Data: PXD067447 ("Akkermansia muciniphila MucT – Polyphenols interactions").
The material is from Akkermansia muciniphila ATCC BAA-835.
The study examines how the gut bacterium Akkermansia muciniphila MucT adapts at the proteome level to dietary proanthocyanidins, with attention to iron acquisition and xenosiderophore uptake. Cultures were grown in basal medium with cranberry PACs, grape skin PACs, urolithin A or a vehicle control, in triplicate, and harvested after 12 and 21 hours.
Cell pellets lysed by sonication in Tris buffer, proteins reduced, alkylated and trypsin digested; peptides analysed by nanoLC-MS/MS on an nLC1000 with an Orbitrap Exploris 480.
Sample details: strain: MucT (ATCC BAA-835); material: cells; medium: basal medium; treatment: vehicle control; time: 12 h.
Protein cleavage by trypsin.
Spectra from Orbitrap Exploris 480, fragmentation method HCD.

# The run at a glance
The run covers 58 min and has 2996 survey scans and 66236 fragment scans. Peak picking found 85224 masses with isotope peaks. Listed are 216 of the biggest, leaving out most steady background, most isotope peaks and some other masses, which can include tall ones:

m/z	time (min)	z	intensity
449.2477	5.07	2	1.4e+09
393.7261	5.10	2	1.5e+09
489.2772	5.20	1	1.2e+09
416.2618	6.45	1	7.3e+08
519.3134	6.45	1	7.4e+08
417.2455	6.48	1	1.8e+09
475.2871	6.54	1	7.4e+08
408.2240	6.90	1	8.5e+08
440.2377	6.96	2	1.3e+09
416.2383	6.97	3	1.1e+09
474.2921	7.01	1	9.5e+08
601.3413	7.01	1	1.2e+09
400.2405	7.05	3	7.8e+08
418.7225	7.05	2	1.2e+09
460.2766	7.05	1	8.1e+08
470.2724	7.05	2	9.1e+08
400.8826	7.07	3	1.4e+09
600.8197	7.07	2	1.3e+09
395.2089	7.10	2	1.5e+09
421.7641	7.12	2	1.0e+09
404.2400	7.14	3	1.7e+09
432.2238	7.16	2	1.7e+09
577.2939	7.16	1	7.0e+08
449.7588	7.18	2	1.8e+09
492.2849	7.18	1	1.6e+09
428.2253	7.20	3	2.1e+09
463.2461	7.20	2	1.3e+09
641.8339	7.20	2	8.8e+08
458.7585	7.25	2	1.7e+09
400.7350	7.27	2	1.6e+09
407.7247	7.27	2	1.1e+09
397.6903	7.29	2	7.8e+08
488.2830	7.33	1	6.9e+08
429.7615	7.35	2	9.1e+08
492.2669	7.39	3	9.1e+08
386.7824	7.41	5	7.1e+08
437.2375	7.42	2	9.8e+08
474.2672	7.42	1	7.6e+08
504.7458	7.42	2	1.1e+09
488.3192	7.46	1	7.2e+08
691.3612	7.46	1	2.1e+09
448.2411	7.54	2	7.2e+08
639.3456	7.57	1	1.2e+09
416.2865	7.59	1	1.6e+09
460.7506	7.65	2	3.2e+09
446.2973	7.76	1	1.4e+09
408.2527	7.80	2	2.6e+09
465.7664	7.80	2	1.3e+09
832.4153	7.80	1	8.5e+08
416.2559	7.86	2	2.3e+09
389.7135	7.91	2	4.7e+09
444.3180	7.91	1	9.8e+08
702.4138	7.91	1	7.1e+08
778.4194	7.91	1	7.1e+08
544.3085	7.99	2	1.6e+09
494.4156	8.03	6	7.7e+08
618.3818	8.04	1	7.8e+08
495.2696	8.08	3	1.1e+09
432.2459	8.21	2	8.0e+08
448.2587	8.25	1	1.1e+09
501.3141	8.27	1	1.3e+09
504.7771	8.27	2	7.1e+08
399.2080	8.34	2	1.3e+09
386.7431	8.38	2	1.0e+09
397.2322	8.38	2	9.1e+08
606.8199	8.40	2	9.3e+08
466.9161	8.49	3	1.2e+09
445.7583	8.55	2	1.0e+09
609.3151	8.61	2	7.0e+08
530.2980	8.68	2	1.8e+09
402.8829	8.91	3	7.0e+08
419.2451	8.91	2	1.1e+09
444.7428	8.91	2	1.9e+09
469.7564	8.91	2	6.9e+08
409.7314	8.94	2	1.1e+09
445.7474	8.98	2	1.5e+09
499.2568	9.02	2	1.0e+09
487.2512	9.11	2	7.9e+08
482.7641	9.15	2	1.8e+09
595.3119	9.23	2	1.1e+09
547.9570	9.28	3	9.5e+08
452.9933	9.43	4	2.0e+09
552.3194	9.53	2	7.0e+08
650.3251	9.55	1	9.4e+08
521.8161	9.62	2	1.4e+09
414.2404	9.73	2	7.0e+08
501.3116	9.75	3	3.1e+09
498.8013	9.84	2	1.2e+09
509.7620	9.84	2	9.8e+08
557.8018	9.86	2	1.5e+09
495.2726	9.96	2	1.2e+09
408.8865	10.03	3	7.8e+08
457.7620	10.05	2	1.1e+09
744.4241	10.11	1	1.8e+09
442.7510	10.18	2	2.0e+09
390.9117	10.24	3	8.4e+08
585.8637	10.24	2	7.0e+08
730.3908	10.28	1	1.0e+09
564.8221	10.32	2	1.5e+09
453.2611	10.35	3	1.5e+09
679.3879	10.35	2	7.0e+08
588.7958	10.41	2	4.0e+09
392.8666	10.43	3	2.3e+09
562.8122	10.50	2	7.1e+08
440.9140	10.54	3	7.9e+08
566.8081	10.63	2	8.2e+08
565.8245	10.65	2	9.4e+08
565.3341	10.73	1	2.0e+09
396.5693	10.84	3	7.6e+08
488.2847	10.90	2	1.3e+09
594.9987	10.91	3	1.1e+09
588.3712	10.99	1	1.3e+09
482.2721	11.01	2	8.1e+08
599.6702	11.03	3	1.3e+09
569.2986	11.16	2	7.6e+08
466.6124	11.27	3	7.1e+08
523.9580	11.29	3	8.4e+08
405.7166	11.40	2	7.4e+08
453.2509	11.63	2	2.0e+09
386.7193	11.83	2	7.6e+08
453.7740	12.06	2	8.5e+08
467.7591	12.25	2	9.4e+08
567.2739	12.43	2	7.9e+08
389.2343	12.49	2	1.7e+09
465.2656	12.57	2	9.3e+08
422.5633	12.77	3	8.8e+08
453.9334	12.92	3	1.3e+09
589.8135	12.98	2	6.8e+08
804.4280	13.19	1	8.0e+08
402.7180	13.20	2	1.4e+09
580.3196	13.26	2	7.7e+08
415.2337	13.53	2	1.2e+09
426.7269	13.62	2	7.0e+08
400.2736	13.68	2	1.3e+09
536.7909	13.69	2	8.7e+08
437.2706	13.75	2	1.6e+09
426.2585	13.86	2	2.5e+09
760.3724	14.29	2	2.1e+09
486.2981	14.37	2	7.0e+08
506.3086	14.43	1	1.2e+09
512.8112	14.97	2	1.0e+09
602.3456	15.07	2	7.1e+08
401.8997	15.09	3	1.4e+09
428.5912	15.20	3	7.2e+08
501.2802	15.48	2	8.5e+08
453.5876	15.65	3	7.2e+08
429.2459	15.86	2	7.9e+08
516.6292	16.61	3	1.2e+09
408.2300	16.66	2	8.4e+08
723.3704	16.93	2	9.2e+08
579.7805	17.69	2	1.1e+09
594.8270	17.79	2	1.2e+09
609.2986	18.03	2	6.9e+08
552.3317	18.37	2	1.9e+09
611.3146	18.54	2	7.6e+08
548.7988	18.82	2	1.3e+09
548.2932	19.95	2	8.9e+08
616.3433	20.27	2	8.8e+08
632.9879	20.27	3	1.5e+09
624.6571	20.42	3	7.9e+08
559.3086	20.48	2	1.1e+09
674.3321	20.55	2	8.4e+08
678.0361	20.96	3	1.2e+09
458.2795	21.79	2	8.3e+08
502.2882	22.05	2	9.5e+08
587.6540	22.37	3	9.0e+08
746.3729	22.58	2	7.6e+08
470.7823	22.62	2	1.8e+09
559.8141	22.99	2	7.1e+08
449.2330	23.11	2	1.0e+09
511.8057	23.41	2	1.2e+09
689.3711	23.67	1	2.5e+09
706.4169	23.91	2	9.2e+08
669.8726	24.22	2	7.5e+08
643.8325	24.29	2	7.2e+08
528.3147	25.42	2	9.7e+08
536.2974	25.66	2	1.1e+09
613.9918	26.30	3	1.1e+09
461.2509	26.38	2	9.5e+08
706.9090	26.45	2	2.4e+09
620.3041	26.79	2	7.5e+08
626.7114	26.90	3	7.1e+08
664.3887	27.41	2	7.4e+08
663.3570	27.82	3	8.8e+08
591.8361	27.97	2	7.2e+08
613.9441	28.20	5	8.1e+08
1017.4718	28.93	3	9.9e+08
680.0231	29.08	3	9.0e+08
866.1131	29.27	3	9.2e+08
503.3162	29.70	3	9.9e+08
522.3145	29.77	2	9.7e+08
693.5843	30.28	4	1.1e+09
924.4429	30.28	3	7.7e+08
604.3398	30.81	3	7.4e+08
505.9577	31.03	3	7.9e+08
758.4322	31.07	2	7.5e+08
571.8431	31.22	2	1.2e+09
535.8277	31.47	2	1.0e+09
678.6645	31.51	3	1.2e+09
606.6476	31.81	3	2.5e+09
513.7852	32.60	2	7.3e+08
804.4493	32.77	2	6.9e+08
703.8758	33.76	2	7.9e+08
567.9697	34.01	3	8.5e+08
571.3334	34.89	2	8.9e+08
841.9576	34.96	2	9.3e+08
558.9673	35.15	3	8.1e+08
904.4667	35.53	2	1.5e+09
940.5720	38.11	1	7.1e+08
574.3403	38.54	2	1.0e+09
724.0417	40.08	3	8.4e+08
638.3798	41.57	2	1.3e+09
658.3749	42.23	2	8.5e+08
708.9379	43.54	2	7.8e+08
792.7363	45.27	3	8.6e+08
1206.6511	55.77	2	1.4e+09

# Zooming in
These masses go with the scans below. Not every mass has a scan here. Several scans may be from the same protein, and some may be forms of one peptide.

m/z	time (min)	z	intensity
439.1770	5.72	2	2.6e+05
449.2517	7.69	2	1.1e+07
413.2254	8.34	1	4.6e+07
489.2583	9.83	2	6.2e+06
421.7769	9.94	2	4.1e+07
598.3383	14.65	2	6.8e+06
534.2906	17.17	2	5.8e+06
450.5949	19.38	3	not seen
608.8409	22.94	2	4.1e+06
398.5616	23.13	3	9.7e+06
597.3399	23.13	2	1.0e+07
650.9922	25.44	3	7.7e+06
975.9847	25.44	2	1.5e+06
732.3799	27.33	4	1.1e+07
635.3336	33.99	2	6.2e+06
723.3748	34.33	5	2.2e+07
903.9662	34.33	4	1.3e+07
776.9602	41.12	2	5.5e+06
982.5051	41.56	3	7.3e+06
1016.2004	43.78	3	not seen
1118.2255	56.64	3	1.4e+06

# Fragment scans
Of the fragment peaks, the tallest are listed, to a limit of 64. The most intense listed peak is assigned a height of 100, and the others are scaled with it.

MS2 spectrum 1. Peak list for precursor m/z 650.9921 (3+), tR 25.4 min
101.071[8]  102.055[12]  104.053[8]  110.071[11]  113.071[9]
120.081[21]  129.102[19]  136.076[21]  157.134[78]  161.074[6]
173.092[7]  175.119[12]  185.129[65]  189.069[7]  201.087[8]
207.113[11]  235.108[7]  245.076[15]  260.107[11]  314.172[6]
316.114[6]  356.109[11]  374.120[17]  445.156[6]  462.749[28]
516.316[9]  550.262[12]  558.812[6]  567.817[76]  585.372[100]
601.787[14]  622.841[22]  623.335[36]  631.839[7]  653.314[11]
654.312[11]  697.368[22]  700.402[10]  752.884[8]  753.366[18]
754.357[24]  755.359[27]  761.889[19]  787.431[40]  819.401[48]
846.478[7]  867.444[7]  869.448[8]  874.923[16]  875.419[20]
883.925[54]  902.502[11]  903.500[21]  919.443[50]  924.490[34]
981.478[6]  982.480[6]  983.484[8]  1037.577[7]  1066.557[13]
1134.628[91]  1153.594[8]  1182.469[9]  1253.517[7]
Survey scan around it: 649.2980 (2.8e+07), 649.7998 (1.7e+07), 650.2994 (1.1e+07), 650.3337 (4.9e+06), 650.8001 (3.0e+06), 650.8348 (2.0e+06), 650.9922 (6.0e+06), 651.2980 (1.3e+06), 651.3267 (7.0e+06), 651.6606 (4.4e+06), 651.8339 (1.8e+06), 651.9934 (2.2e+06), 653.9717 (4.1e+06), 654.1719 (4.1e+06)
Fragment ions:
mz,ion
101.071,Imm-Q
102.055,Imm-E
104.053,Imm-M
110.071,Imm-H
157.134,a2
173.092,internal-AE-CO
175.119,y1
185.129,b2
201.087,internal-AE
245.076,internal-ED
260.107,internal-MQ
314.172,b3
316.114,internal-AED
356.109,internal-EDE-H2O
374.120,internal-EDE
445.156,internal-AEDE
462.749,y8++
550.262,internal-PLHSD
558.812,y10-H2O++
567.817,y10++
585.372,y5
622.841,y11-H2O++
623.335,y11-NH3++
697.368,y12++
700.402,y6
752.884,y13-H2O++
761.889,y13++
787.431,y7
819.401,y14++
874.923,y15-H2O++
875.419,y15-H2O++ iso1
883.925,y15++
919.443,y16++
924.490,y8
1037.577,y9
1134.628,y10
Candidate: LAEDEMQPLHSDPVLTR
Probability correct: 99%

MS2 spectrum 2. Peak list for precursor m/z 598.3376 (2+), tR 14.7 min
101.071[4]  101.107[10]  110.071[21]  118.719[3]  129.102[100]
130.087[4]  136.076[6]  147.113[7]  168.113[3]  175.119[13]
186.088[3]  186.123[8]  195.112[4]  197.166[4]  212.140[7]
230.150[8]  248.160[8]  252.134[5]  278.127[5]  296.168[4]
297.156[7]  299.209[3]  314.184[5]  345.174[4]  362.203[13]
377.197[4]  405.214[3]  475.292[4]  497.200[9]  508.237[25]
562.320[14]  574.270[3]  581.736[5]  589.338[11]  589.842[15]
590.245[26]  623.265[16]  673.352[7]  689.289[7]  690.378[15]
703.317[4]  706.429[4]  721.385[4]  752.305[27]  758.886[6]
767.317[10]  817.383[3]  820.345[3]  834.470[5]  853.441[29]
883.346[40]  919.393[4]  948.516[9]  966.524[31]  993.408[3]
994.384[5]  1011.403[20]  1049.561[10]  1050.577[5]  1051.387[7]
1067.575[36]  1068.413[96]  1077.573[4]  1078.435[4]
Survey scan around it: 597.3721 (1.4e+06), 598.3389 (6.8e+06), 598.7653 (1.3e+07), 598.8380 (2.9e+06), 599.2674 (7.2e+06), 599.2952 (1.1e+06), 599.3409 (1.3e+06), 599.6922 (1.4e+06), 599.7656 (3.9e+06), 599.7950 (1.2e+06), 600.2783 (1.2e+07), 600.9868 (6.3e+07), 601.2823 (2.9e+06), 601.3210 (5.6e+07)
Fragment ions:
mz,ion
101.071,Imm-Q
101.107,a1
129.102,y1-H2O
130.087,y1-NH3
136.076,Imm-Y
147.113,y1
212.140,b2-H2O
230.150,b2
248.160,y2
345.174,y3-NH3
362.203,y3
405.214,internal-LYQ
475.292,y4
562.320,y5
589.338,prec-H2O++
589.842,prec-H2O++ iso1
673.352,y6-NH3
690.378,y6
721.385,b6
834.470,b7
853.441,y7
948.516,b8
966.524,y8
1049.561,b9
1067.575,y9
Candidate: KTLYQSINTK
Probability correct: 99%
Likely also present: KGQMEDMVCR, 2+, precursor 598.77. Ions: y1 175.119, b2 186.123, y2 278.127, b3 314.184, y3 377.197, y4 508.237, y5 623.265, b6 689.289, y6 752.305, y7 883.346, y8 1011.403

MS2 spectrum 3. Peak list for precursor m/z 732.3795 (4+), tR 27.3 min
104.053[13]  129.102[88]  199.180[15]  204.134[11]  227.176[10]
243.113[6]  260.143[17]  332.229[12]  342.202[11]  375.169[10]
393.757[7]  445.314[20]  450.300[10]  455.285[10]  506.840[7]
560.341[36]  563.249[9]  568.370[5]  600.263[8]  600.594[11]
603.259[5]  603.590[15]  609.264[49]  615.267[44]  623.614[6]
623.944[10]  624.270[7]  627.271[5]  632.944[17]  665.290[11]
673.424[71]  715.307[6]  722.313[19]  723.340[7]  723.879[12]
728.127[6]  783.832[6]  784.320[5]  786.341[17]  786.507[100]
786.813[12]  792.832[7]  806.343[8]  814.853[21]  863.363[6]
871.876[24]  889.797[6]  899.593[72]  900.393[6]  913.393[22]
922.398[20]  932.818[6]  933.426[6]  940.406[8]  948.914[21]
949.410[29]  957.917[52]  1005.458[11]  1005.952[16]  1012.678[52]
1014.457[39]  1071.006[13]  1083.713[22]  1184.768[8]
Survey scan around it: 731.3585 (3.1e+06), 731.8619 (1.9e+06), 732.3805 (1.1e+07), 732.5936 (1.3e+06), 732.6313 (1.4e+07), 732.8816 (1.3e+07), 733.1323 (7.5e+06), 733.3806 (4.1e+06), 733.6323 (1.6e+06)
Fragment ions:
mz,ion
104.053,Imm-M
129.102,y1-H2O
199.180,internal-LI-CO
204.134,y2
227.176,internal-LI
260.143,b2
332.229,y3
342.202,internal-LID
375.169,b3
393.757,y7++
445.314,y4
450.300,y8++
455.285,internal-ILID
506.840,y9++
560.341,y5
563.249,b5
615.267,b18+++
665.290,b13++
673.424,y6
722.313,b14++
728.127,prec-NH3++++
786.341,b15++
786.507,y7
806.343,b16-NH3++
814.853,b16++
863.363,b17-NH3++
871.876,b17++
889.797,y26+++
899.593,y8
913.393,b18-H2O++
922.398,b18++
948.914,b19-H2O++
949.410,b19-NH3++
957.917,b19++
1005.458,b20-H2O++
1005.952,b20-NH3++
1012.678,y9
1014.457,b20++
1071.006,b21++
1083.713,y10
1184.768,y11
Candidate: MKDTSPSADHSTANQGNTALILIDLKGK
Probability correct: 99%

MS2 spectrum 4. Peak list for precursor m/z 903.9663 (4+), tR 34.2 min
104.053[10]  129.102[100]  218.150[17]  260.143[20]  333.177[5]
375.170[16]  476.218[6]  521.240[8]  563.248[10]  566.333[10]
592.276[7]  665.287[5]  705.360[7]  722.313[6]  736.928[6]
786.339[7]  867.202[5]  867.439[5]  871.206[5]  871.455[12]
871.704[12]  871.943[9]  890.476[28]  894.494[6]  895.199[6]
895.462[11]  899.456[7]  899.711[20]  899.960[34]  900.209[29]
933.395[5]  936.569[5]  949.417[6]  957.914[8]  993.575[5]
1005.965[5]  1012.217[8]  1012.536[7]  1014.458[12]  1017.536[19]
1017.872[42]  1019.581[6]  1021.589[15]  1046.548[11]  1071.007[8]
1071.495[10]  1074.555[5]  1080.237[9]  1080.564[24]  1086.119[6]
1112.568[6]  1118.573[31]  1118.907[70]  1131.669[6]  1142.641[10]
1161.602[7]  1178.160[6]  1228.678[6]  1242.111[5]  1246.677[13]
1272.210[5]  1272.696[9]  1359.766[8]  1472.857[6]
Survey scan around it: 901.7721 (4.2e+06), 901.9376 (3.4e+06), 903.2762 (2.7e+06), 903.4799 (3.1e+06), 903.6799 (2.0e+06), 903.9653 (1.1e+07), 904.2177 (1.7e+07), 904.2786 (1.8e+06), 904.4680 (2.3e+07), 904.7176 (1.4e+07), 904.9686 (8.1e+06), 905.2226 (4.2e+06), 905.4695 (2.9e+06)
Relative to scan 3, the neutral mass is about 686.35 Da heavier. The peaks in common include that scan's b3, b5, b13++, b14++, b15++, b19++, b20++ and b21++. Moved by the same mass, divided by the ion's charge: that scan's y2 to 890.476 (y9 here), y5 to 1246.677 (y12 here), y6 to 1359.766 (y13 here), y7 to 1472.857 (y14 here), y7++ to 736.928 (y14++ here).
Fragment ions:
mz,ion
104.053,Imm-M
129.102,y1-H2O
218.150,y2
260.143,b2
333.177,y3
375.170,b3
476.218,b4
521.240,y5
563.248,b5
566.333,y11++
592.276,y6
665.287,b13++
705.360,y7
722.313,b14++
736.928,y14++
786.339,b15++
871.206,y34++++
871.455,y34++++ iso1
871.704,y34++++ iso2
890.476,y9
899.456,prec-H2O++++
899.711,prec-NH3++++
899.960,prec-NH3++++ iso1
900.209,prec-NH3++++ iso2
933.395,b9
957.914,b19++
1014.458,b20++
1017.536,y30+++
1017.872,y30+++ iso1
1021.589,y20++
1046.548,y31+++
1071.007,b21++
1080.237,y32+++
1080.564,y32+++ iso1
1118.573,y33+++
1118.907,y33+++ iso1
1142.641,y22++
1178.160,y23++
1228.678,y24++
1246.677,y12
1272.210,y25++
1359.766,y13
1472.857,y14
Candidate: MKDTSPSADHSTANQGNTALILIDLKGKLAGMDAK
Probability correct: 99%

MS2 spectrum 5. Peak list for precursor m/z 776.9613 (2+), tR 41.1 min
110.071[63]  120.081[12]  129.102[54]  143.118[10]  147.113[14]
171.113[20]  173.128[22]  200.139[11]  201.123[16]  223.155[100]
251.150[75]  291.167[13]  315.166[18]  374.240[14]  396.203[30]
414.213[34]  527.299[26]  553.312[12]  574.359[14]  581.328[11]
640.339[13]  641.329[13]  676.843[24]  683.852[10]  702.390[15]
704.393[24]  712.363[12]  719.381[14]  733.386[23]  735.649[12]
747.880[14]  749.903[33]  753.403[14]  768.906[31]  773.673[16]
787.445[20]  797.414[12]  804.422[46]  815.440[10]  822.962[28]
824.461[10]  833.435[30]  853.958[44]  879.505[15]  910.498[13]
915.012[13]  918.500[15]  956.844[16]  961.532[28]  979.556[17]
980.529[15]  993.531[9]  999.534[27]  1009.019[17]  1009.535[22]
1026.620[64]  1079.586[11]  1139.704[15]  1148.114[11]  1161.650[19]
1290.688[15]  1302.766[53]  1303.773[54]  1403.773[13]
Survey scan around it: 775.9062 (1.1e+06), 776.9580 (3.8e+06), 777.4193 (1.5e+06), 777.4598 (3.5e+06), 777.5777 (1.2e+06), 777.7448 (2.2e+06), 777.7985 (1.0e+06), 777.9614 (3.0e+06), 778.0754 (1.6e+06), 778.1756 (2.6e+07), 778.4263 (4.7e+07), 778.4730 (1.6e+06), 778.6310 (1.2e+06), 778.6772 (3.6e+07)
Fragment ions:
mz,ion
110.071,Imm-H
129.102,y1-H2O
147.113,y1
223.155,a2
251.150,b2
315.166,internal-SIN
374.240,y3
396.203,b3-H2O
414.213,b3
527.299,b4
574.359,y5
979.556,b8
1026.620,y9
1139.704,y10
1302.766,y11
1303.773,y11 iso1
Candidate: HIYLPELLSINIK
Probability correct: 99%

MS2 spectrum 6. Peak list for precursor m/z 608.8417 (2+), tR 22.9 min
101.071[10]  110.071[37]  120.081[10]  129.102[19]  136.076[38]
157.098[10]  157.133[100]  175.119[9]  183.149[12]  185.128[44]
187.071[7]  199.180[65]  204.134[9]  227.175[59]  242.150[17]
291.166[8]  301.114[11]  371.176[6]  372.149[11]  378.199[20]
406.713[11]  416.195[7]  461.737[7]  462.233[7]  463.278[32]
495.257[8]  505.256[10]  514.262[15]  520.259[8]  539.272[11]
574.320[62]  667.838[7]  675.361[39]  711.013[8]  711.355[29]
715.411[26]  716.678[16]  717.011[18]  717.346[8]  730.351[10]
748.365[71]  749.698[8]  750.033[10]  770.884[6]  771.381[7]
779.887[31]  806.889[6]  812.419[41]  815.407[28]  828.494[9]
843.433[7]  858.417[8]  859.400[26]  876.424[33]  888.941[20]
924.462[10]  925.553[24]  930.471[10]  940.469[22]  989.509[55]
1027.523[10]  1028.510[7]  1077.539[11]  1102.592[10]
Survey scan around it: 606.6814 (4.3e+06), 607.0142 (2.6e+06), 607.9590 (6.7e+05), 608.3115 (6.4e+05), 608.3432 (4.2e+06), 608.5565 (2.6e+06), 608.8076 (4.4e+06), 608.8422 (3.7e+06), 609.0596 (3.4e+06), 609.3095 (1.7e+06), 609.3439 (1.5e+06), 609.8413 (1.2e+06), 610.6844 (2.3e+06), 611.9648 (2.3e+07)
Fragment ions:
mz,ion
101.071,a2
129.102,y1-H2O
136.076,Imm-Y
204.134,y2
371.176,b4-H2O
463.278,y9++
715.411,y7
828.494,y8
925.553,y9
Candidate: AGYPIAQQALGK
Probability correct: 90%
Likely also present: AIVGENAFAHSSGIHQHGILNCR, 4+, precursor 608.56. Ions: y1 175.119, b2 185.128, y4 505.256, y6 675.361, y7 812.419, y9 1077.539

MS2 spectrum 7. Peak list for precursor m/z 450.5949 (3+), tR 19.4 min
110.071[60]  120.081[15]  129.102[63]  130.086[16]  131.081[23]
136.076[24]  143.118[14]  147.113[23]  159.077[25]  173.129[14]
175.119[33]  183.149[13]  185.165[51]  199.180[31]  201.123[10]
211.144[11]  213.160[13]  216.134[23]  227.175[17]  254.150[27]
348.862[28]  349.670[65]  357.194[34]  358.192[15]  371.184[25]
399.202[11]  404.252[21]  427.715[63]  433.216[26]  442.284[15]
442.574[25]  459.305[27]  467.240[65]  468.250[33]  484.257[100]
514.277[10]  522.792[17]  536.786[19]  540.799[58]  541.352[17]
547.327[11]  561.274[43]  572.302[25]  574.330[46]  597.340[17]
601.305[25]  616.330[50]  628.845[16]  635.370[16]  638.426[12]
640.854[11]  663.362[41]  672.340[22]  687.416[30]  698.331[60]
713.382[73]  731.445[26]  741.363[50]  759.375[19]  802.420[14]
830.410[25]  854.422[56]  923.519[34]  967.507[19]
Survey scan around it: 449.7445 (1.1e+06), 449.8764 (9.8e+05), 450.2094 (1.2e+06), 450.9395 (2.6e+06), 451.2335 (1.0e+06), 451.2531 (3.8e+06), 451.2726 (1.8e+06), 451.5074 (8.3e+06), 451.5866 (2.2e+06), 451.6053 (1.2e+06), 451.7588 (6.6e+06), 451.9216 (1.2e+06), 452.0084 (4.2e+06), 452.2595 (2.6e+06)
Fragment ions:
mz,ion
120.081,Imm-F
136.076,Imm-Y
175.119,y1
459.305,y4
467.240,b3
574.330,y5
597.340,y10++
635.370,a5
663.362,b5
687.416,y6
Candidate: RFYPVIDGKVR
Probability correct: 99%
Likely also present: LVSKPLPPDLGSK, 3+, precursor 450.94. Ions: y1 147.113, b2 213.160, y4 404.252, y6 616.330, b6 638.426, y7 713.382, y9 923.519

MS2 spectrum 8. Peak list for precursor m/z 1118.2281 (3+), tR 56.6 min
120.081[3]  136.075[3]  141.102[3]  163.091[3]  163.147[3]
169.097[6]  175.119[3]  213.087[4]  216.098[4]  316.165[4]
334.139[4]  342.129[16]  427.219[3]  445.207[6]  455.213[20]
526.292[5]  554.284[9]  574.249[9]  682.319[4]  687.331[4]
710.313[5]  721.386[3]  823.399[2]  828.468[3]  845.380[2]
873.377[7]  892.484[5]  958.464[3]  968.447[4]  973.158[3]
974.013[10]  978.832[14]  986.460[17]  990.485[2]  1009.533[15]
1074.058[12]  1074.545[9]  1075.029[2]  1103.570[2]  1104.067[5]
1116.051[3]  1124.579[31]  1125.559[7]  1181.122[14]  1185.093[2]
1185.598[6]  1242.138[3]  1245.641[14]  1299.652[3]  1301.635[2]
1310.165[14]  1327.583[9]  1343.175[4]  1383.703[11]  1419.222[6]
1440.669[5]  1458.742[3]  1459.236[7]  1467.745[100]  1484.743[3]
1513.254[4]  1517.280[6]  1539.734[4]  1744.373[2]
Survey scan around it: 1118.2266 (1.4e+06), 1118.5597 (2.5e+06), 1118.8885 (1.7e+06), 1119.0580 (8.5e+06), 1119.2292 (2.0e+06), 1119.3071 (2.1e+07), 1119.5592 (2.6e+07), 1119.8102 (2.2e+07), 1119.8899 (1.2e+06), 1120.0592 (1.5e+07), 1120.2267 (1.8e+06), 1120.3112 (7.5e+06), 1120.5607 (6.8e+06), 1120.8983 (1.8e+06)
Fragment ions:
mz,ion
120.081,Imm-F
136.075,Imm-Y
175.119,y1
216.098,b2
1103.570,y21++
1104.067,y21++ iso1
1185.093,y22++
1185.598,y22++ iso1
Candidate: TNIGPWSDLYSVGATFYALLTGNPPDRAEAR
Probability correct: 60%
Could also be: other (prob. 40%)

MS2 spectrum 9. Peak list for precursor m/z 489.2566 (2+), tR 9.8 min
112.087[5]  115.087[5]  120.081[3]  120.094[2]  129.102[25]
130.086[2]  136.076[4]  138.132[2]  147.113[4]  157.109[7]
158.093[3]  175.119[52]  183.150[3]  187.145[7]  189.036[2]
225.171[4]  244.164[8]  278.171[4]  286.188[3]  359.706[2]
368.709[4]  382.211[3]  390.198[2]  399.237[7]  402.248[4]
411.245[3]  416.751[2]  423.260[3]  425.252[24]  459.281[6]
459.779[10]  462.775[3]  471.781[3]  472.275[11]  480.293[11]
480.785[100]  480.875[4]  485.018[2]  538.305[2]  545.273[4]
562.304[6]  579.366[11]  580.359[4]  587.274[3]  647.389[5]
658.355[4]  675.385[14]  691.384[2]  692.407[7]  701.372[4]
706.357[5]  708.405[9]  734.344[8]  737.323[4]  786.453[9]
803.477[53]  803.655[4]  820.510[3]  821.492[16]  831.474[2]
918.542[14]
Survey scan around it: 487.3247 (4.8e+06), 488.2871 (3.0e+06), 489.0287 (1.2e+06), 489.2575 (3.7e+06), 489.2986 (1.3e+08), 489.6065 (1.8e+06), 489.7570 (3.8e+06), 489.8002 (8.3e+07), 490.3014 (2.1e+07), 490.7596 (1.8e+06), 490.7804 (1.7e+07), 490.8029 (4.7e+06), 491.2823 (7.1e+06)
Fragment ions: none
Candidate: no reliable match
Seems to contain ions of: RIEYLKR, 2+, precursor 489.30. Ions: y1 175.119, b3 399.237, b5 675.385, y5 708.405, b6 803.477, y6 821.492

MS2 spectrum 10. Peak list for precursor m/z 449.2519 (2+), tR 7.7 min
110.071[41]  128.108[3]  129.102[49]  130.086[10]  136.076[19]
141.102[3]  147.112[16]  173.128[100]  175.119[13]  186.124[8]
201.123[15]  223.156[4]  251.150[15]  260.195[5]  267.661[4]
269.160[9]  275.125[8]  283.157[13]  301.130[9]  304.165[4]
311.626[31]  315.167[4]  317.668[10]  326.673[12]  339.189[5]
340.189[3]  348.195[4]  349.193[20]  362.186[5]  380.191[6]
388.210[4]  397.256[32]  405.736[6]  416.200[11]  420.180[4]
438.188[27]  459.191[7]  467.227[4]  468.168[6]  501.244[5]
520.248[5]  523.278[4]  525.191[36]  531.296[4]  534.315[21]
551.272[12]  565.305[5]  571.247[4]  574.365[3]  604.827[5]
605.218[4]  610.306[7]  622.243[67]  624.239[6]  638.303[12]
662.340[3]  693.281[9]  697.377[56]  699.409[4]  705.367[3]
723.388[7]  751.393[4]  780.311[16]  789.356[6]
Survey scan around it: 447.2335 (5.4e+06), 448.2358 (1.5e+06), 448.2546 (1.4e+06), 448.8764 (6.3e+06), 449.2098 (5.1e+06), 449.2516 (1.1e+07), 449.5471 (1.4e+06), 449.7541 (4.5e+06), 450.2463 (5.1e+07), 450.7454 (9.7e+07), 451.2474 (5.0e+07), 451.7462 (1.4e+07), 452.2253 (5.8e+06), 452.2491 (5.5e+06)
Fragment ions:
mz,ion
110.071,Imm-H
129.102,y1-H2O
130.086,y1-NH3
136.076,Imm-Y
147.112,y1
173.128,a2
201.123,b2
223.156,internal-HI-CO
251.150,internal-HI
260.195,y2
267.661,y4++
275.125,internal-HH
301.130,internal-YH
349.193,y5++
388.210,internal-HHI
397.256,y3
405.736,y6++
438.188,internal-YHH
501.244,b4
534.315,y4
551.272,internal-IYHH
610.306,a5
638.303,b5
697.377,y5
723.388,a6
751.393,b6
Candidate: SIYHHIK
Probability correct: 99%
Likely also present: GKEIHSAPGCSCR, 3+, precursor 448.88. Ions: y1 175.119, b2 186.124, b3 315.167, y4 468.168, y5 525.191, b5 565.305, y6 622.243, y7 693.281, y8 780.311

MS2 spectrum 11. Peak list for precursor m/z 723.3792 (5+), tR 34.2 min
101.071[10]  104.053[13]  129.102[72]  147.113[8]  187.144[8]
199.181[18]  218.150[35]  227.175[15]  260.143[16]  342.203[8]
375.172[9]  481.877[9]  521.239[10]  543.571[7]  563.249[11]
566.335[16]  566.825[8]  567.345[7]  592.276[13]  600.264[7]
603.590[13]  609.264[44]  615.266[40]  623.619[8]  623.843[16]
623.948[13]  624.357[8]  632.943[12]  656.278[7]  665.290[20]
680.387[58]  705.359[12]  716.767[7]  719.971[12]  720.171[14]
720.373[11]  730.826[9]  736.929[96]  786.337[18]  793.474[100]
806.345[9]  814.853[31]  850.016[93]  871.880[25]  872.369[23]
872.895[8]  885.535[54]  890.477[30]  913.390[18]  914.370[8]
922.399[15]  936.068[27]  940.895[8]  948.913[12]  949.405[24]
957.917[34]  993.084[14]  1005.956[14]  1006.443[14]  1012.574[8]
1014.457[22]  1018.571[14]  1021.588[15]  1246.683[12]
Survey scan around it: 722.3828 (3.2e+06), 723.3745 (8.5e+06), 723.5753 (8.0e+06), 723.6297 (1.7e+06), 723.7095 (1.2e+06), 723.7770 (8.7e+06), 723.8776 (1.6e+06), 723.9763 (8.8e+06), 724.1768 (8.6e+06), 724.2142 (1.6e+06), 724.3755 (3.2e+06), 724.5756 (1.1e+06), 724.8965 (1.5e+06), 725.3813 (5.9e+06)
The same neutral mass as scan 4, at another charge and at about the same time. Shared peaks include scan 4's y5, y6, y7, y9, y11++, y12, y14++ and y20++.
Fragment ions:
mz,ion
101.071,Imm-Q
104.053,Imm-M
129.102,y1-H2O
147.113,y1
199.181,internal-LI-CO
218.150,y2
227.175,internal-LI
260.143,b2
342.203,internal-LID
375.172,b3
481.877,b14+++
521.239,y5
543.571,b16+++
563.249,b5
566.335,y11++
592.276,y6
615.266,b18+++
623.843,y12++
665.290,b13++
680.387,y13++
705.359,y7
719.971,prec-NH3^5
720.171,prec-NH3^5 iso1
720.373,prec-NH3^5 iso2
736.929,y14++
786.337,b15++
793.474,y15++
806.345,b16-NH3++
814.853,b16++
850.016,y16++
871.880,b17++
885.535,y17++
890.477,y9
913.390,b18-H2O++
922.399,b18++
948.913,b19-H2O++
949.405,b19-NH3++
957.917,b19++
993.084,y19++
1012.574,y20-H2O++
1014.457,b20++
1018.571,y10
1021.588,y20++
1246.683,y12
Candidate: MKDTSPSADHSTANQGNTALILIDLKGKLAGMDAK
Probability correct: 90%

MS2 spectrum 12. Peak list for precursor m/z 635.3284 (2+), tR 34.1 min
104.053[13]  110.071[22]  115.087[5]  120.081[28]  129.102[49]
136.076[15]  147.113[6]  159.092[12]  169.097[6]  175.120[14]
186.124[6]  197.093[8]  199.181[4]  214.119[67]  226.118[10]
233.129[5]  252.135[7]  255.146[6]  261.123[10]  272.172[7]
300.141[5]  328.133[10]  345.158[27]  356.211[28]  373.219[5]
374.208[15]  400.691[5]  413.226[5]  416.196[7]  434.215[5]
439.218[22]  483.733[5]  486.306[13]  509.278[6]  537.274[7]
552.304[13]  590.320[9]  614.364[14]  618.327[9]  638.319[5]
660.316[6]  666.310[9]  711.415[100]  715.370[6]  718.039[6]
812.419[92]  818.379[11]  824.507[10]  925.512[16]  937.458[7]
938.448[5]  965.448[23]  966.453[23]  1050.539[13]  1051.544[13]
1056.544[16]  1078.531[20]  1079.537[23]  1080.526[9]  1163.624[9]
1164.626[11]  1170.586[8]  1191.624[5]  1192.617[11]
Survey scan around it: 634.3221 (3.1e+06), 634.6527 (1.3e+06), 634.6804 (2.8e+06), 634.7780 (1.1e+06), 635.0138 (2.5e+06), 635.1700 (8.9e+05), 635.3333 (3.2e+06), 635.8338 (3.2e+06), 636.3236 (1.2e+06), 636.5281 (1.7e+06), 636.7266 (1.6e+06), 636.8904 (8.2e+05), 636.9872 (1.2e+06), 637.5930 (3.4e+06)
Fragment ions:
mz,ion
104.053,Imm-M
129.102,y1-H2O
136.076,Imm-Y
147.113,y1
186.124,a2
197.093,b2-NH3
214.119,b2
328.133,b3-NH3
345.158,b3
374.208,internal-LPY
439.218,y3
537.274,internal-PYLY
552.304,y4
666.310,internal-PYLYE
715.370,y5
812.419,y6
1056.544,y8
1170.586,y9
Candidate: VNMLPYLYEK
Probability correct: 90%
Likely also present: YRNPETGFLLPQLTPR, 3+, precursor 634.68. Ions: y1 175.120, y2 272.172, y3 373.219, b3 434.215, y4 486.306, y5 614.364, y6 711.415, b7 818.379, b8 965.448, b9 1078.531, b10 1191.624

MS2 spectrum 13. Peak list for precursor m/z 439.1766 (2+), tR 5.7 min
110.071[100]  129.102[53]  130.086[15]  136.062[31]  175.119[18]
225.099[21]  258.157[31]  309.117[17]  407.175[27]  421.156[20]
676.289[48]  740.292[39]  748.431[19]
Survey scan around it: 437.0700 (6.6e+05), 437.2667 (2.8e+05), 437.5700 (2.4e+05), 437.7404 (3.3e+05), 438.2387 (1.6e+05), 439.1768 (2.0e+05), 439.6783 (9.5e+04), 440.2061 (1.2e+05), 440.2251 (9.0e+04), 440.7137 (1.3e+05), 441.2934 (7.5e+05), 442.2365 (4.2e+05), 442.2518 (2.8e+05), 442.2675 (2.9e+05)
Fragment ions:
mz,ion
110.071,Imm-H
175.119,y1
225.099,b2
258.157,y2-CH4SO
407.175,prec-CH4SO++
676.289,y6-CH4SO
740.292,y6
Candidate: HSSEDM[+15.9949]R
Probability correct: 95%

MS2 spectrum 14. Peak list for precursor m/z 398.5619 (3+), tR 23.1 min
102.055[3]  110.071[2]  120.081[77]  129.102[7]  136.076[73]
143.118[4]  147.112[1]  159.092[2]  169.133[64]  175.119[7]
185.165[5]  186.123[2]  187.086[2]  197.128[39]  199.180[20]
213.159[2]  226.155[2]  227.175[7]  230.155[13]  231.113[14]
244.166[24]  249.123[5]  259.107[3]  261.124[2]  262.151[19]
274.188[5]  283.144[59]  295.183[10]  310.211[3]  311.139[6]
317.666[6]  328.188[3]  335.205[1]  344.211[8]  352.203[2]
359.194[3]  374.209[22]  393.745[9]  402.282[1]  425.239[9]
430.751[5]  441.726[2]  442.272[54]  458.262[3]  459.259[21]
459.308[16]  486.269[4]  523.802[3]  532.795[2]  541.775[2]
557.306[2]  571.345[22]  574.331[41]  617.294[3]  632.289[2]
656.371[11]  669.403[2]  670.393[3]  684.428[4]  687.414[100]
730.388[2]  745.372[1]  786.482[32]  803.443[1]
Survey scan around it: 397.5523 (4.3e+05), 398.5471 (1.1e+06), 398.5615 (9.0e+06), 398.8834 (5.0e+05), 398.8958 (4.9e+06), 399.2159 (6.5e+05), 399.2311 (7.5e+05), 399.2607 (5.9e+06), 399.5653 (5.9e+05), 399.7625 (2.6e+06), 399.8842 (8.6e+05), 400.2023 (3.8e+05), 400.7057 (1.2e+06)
Against scan 7, this peptide measures about 156.10 Da lighter. The peaks in common include that scan's y1, y4, y5 and y6. Moved by the same mass: scan 7's b3 to 311.139 (b2 here).
Fragment ions:
mz,ion
120.081,Imm-F
136.076,Imm-Y
169.133,internal-PV-CO
175.119,y1
185.165,internal-VI-CO
186.123,internal-GK
197.128,internal-PV
213.159,internal-VI
230.155,y4++
261.124,internal-YP
274.188,y2
283.144,a2
295.183,y8+++
310.211,internal-PVI
311.139,b2
328.188,internal-VID
335.205,y6-H2O++
344.211,y6++
393.745,y7++
402.282,y3
425.239,internal-PVID
442.272,y8++
459.308,y4
523.802,y9++
557.306,y5-NH3
574.331,y5
669.403,y6-H2O
670.393,y6-NH3
687.414,y6
786.482,y7
Candidate: FYPVIDGKVR
Probability correct: 99%
Likely also present: LILVDPK, 2+, precursor 399.26. Ions: y1 147.112, b2 227.175, y2 244.166, y3 359.194, y4 458.262, y5 571.345, y6 684.428

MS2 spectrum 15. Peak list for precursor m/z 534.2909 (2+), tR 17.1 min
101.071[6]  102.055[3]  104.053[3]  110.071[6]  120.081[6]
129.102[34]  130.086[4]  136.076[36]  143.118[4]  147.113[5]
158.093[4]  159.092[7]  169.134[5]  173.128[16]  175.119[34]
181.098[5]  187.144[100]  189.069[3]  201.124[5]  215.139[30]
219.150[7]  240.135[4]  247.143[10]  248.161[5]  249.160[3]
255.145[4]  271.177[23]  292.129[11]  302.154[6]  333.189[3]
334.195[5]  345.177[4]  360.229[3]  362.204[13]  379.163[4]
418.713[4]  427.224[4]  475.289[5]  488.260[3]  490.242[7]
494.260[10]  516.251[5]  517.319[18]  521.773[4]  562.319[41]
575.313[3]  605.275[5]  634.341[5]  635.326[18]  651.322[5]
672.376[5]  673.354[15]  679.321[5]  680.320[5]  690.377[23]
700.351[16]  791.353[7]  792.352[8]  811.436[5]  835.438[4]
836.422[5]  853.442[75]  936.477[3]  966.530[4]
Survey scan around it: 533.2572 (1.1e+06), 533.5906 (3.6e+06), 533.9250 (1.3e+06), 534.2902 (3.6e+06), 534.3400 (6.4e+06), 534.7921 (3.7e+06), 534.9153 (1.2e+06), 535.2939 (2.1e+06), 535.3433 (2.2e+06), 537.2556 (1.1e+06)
Compared with scan 2, the neutral mass is about 128.09 Da lighter. Recurring here: scan 2's y1, y2, y3, y4, y5, y6, y7 and y8.
Fragment ions:
mz,ion
101.071,Imm-Q
129.102,y1-H2O
130.086,y1-NH3
136.076,Imm-Y
147.113,y1
173.128,internal-SI-CO
187.144,a2
201.124,internal-SI
215.139,b2
248.161,y2
292.129,internal-YQ
345.177,y3-NH3
362.204,y3
379.163,internal-YQS
418.713,y7-NH3++
427.224,y7++
475.289,y4
562.319,y5
673.354,y6-NH3
690.377,y6
835.438,y7-H2O
836.422,y7-NH3
853.442,y7
966.530,y8
Candidate: TLYQSINTK
Probability correct: 99%
Likely also present: RGTNSYKWDSMPR, 3+, precursor 533.26. Ions: y1 175.119, y4 490.242, b5 516.251, y5 605.275, b6 679.321, y6 791.353

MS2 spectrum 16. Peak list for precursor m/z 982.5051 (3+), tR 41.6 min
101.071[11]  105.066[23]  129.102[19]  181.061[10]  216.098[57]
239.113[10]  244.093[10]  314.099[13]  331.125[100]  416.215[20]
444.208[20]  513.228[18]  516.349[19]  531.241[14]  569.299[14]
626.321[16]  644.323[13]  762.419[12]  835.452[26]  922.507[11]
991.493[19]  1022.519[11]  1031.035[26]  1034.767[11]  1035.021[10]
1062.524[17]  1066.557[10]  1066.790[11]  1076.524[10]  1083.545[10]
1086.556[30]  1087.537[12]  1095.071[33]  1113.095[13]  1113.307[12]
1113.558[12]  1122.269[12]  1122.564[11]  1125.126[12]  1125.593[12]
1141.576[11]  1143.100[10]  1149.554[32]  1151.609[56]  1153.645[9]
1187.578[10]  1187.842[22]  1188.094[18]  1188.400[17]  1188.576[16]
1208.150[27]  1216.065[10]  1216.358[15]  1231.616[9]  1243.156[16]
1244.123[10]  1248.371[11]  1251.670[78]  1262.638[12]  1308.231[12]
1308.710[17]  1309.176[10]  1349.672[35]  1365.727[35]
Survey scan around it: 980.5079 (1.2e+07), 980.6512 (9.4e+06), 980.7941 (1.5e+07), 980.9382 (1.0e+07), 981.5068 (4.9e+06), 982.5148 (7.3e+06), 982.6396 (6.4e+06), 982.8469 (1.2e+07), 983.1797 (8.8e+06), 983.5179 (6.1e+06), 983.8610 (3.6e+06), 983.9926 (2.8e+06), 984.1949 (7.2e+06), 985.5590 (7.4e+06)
Fragment ions:
mz,ion
101.071,Imm-Q
129.102,y1-H2O
216.098,b2
244.093,internal-QD
314.099,b3-NH3
331.125,b3
416.215,a4
444.208,b4
513.228,b5-H2O
516.349,y4
531.241,b5
626.321,b6-H2O
644.323,b6
762.419,y6
991.493,y8
1022.519,y18-NH3++
1031.035,y18++
1062.524,y9
1083.545,b20-H2O++
1086.556,y19-NH3++
1095.071,y19++
1143.100,y20-NH3++
1149.554,y10
1151.609,y20++
1208.150,y21++
1243.156,y22-NH3++
1251.670,y22++
1262.638,y11
1349.672,y12
1365.727,y24++
Candidate: SQDISLLQNEINKISLSANDMDKQLK
Probability correct: 90%

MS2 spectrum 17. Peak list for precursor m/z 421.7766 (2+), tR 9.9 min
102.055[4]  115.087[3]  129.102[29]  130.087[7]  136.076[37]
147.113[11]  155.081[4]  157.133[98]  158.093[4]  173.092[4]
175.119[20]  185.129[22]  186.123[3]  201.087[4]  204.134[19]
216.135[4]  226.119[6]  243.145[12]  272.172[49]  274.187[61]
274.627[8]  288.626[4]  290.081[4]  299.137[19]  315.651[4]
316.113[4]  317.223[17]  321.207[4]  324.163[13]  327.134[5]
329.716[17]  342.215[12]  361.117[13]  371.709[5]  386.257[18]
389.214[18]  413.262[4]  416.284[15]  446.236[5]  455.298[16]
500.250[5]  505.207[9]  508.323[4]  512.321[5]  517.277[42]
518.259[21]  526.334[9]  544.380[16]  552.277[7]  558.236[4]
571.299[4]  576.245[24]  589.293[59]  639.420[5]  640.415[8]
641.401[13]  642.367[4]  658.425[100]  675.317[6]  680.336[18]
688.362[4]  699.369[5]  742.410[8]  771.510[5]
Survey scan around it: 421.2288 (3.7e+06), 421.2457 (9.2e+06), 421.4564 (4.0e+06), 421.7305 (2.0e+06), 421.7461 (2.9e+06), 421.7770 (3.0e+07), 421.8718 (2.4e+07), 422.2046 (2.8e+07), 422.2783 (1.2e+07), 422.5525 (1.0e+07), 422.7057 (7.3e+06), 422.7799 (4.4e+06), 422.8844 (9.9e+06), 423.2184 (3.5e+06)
Fragment ions:
mz,ion
129.102,y1-H2O
130.087,y1-NH3
147.113,y1
157.133,a2
185.129,b2
186.123,y2-H2O
204.134,y2
317.223,y3
321.207,y6-NH3++
329.716,y6++
342.215,internal-NKV
386.257,y7++
413.262,prec-NH3++
416.284,y4
455.298,internal-INKV
508.323,b5-H2O
526.334,b5
544.380,y5
639.420,b6
641.401,y6-NH3
658.425,y6
771.510,y7
Candidate: AINKVLGK
Probability correct: 99%

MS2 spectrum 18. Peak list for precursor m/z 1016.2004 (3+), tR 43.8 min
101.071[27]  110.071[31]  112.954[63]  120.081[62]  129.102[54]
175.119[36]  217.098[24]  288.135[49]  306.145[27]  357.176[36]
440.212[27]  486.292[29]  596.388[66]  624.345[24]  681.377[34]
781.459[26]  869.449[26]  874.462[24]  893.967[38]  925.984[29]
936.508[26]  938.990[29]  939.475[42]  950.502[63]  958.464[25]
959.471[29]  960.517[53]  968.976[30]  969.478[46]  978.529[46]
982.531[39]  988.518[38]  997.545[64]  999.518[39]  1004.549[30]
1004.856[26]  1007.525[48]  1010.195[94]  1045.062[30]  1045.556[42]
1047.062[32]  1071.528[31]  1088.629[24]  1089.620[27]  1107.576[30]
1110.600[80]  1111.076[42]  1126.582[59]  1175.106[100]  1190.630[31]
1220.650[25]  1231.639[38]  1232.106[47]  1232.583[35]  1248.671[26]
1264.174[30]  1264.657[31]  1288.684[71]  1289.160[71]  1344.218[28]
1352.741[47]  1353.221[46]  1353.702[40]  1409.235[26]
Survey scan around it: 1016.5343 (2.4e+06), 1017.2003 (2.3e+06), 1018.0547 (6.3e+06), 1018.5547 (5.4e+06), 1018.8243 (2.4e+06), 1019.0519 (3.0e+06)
Fragment ions:
mz,ion
101.071,a1
120.081,Imm-F
175.119,y1
357.176,internal-NIE
869.449,y14++
925.984,y15++
982.531,y16++
1010.195,prec-H2O+++
1107.576,b19-H2O++
1110.600,y18++
1175.106,y19++
1231.639,y20++
1288.684,y21++
1409.235,y23++
Candidate: QTIQNIEQQIINSDTEFTKIELERR
Probability correct: 90%

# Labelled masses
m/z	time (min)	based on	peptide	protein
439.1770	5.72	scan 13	HSSEDM[+15.9949]R	Rad50/SbcC-type AAA domain-containing protein (B2UMW2)
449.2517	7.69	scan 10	SIYHHIK	Rad50/SbcC-type AAA domain-containing protein (B2UMW2)
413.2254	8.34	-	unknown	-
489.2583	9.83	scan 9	unknown	-
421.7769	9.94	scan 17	AINKVLGK	Rad50/SbcC-type AAA domain-containing protein (B2UMW2)
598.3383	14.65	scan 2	KTLYQSINTK	Rad50/SbcC-type AAA domain-containing protein (B2UMW2)
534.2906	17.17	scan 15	TLYQSINTK	Rad50/SbcC-type AAA domain-containing protein (B2UMW2)
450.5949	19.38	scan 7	RFYPVIDGKVR	Rad50/SbcC-type AAA domain-containing protein (B2UMW2)
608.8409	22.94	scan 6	AGYPIAQQALGK	non-specific serine/threonine protein kinase (B2ULD6)
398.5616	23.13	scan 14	FYPVIDGKVR	Rad50/SbcC-type AAA domain-containing protein (B2UMW2)
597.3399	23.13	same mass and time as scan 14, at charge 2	FYPVIDGKVR	Rad50/SbcC-type AAA domain-containing protein (B2UMW2)
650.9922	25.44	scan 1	LAEDEMQPLHSDPVLTR	non-specific serine/threonine protein kinase (B2ULD6)
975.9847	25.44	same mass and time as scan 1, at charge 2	LAEDEMQPLHSDPVLTR	non-specific serine/threonine protein kinase (B2ULD6)
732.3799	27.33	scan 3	MKDTSPSADHSTANQGNTALILIDLKGK	Rad50/SbcC-type AAA domain-containing protein (B2UMW2)
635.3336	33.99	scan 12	VNMLPYLYEK	Rad50/SbcC-type AAA domain-containing protein (B2UMW2)
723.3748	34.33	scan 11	MKDTSPSADHSTANQGNTALILIDLKGKLAGMDAK	Rad50/SbcC-type AAA domain-containing protein (B2UMW2)
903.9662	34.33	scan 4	MKDTSPSADHSTANQGNTALILIDLKGKLAGMDAK	Rad50/SbcC-type AAA domain-containing protein (B2UMW2)
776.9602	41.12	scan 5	HIYLPELLSINIK	Rad50/SbcC-type AAA domain-containing protein (B2UMW2)
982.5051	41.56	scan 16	SQDISLLQNEINKISLSANDMDKQLK	Rad50/SbcC-type AAA domain-containing protein (B2UMW2)
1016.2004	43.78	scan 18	QTIQNIEQQIINSDTEFTKIELERR	Rad50/SbcC-type AAA domain-containing protein (B2UMW2)
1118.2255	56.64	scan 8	TNIGPWSDLYSVGATFYALLTGNPPDRAEAR (uncertain)	non-specific serine/threonine protein kinase (B2ULD6), if the peptide is right

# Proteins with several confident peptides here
- Scans 1 and 6: 2 peptides of non-specific serine/threonine protein kinase (Amuc_0080, B2ULD6). These scans cover residues 299-315 and 672-683 of its 928 residues. Scan 8 may belong here too.
- Scans 2, 3, 4, 5, 7, 10, 11, 12, 13, 14, 15, 16, 17 and 18: 13 peptides of Rad50/SbcC-type AAA domain-containing protein (Amuc_0328, B2UMW2). These scans cover residues 4-16, 154-163, 238-287, 299-324, 405-414, 416-440, 539-549 and 659-665 of its 671 residues.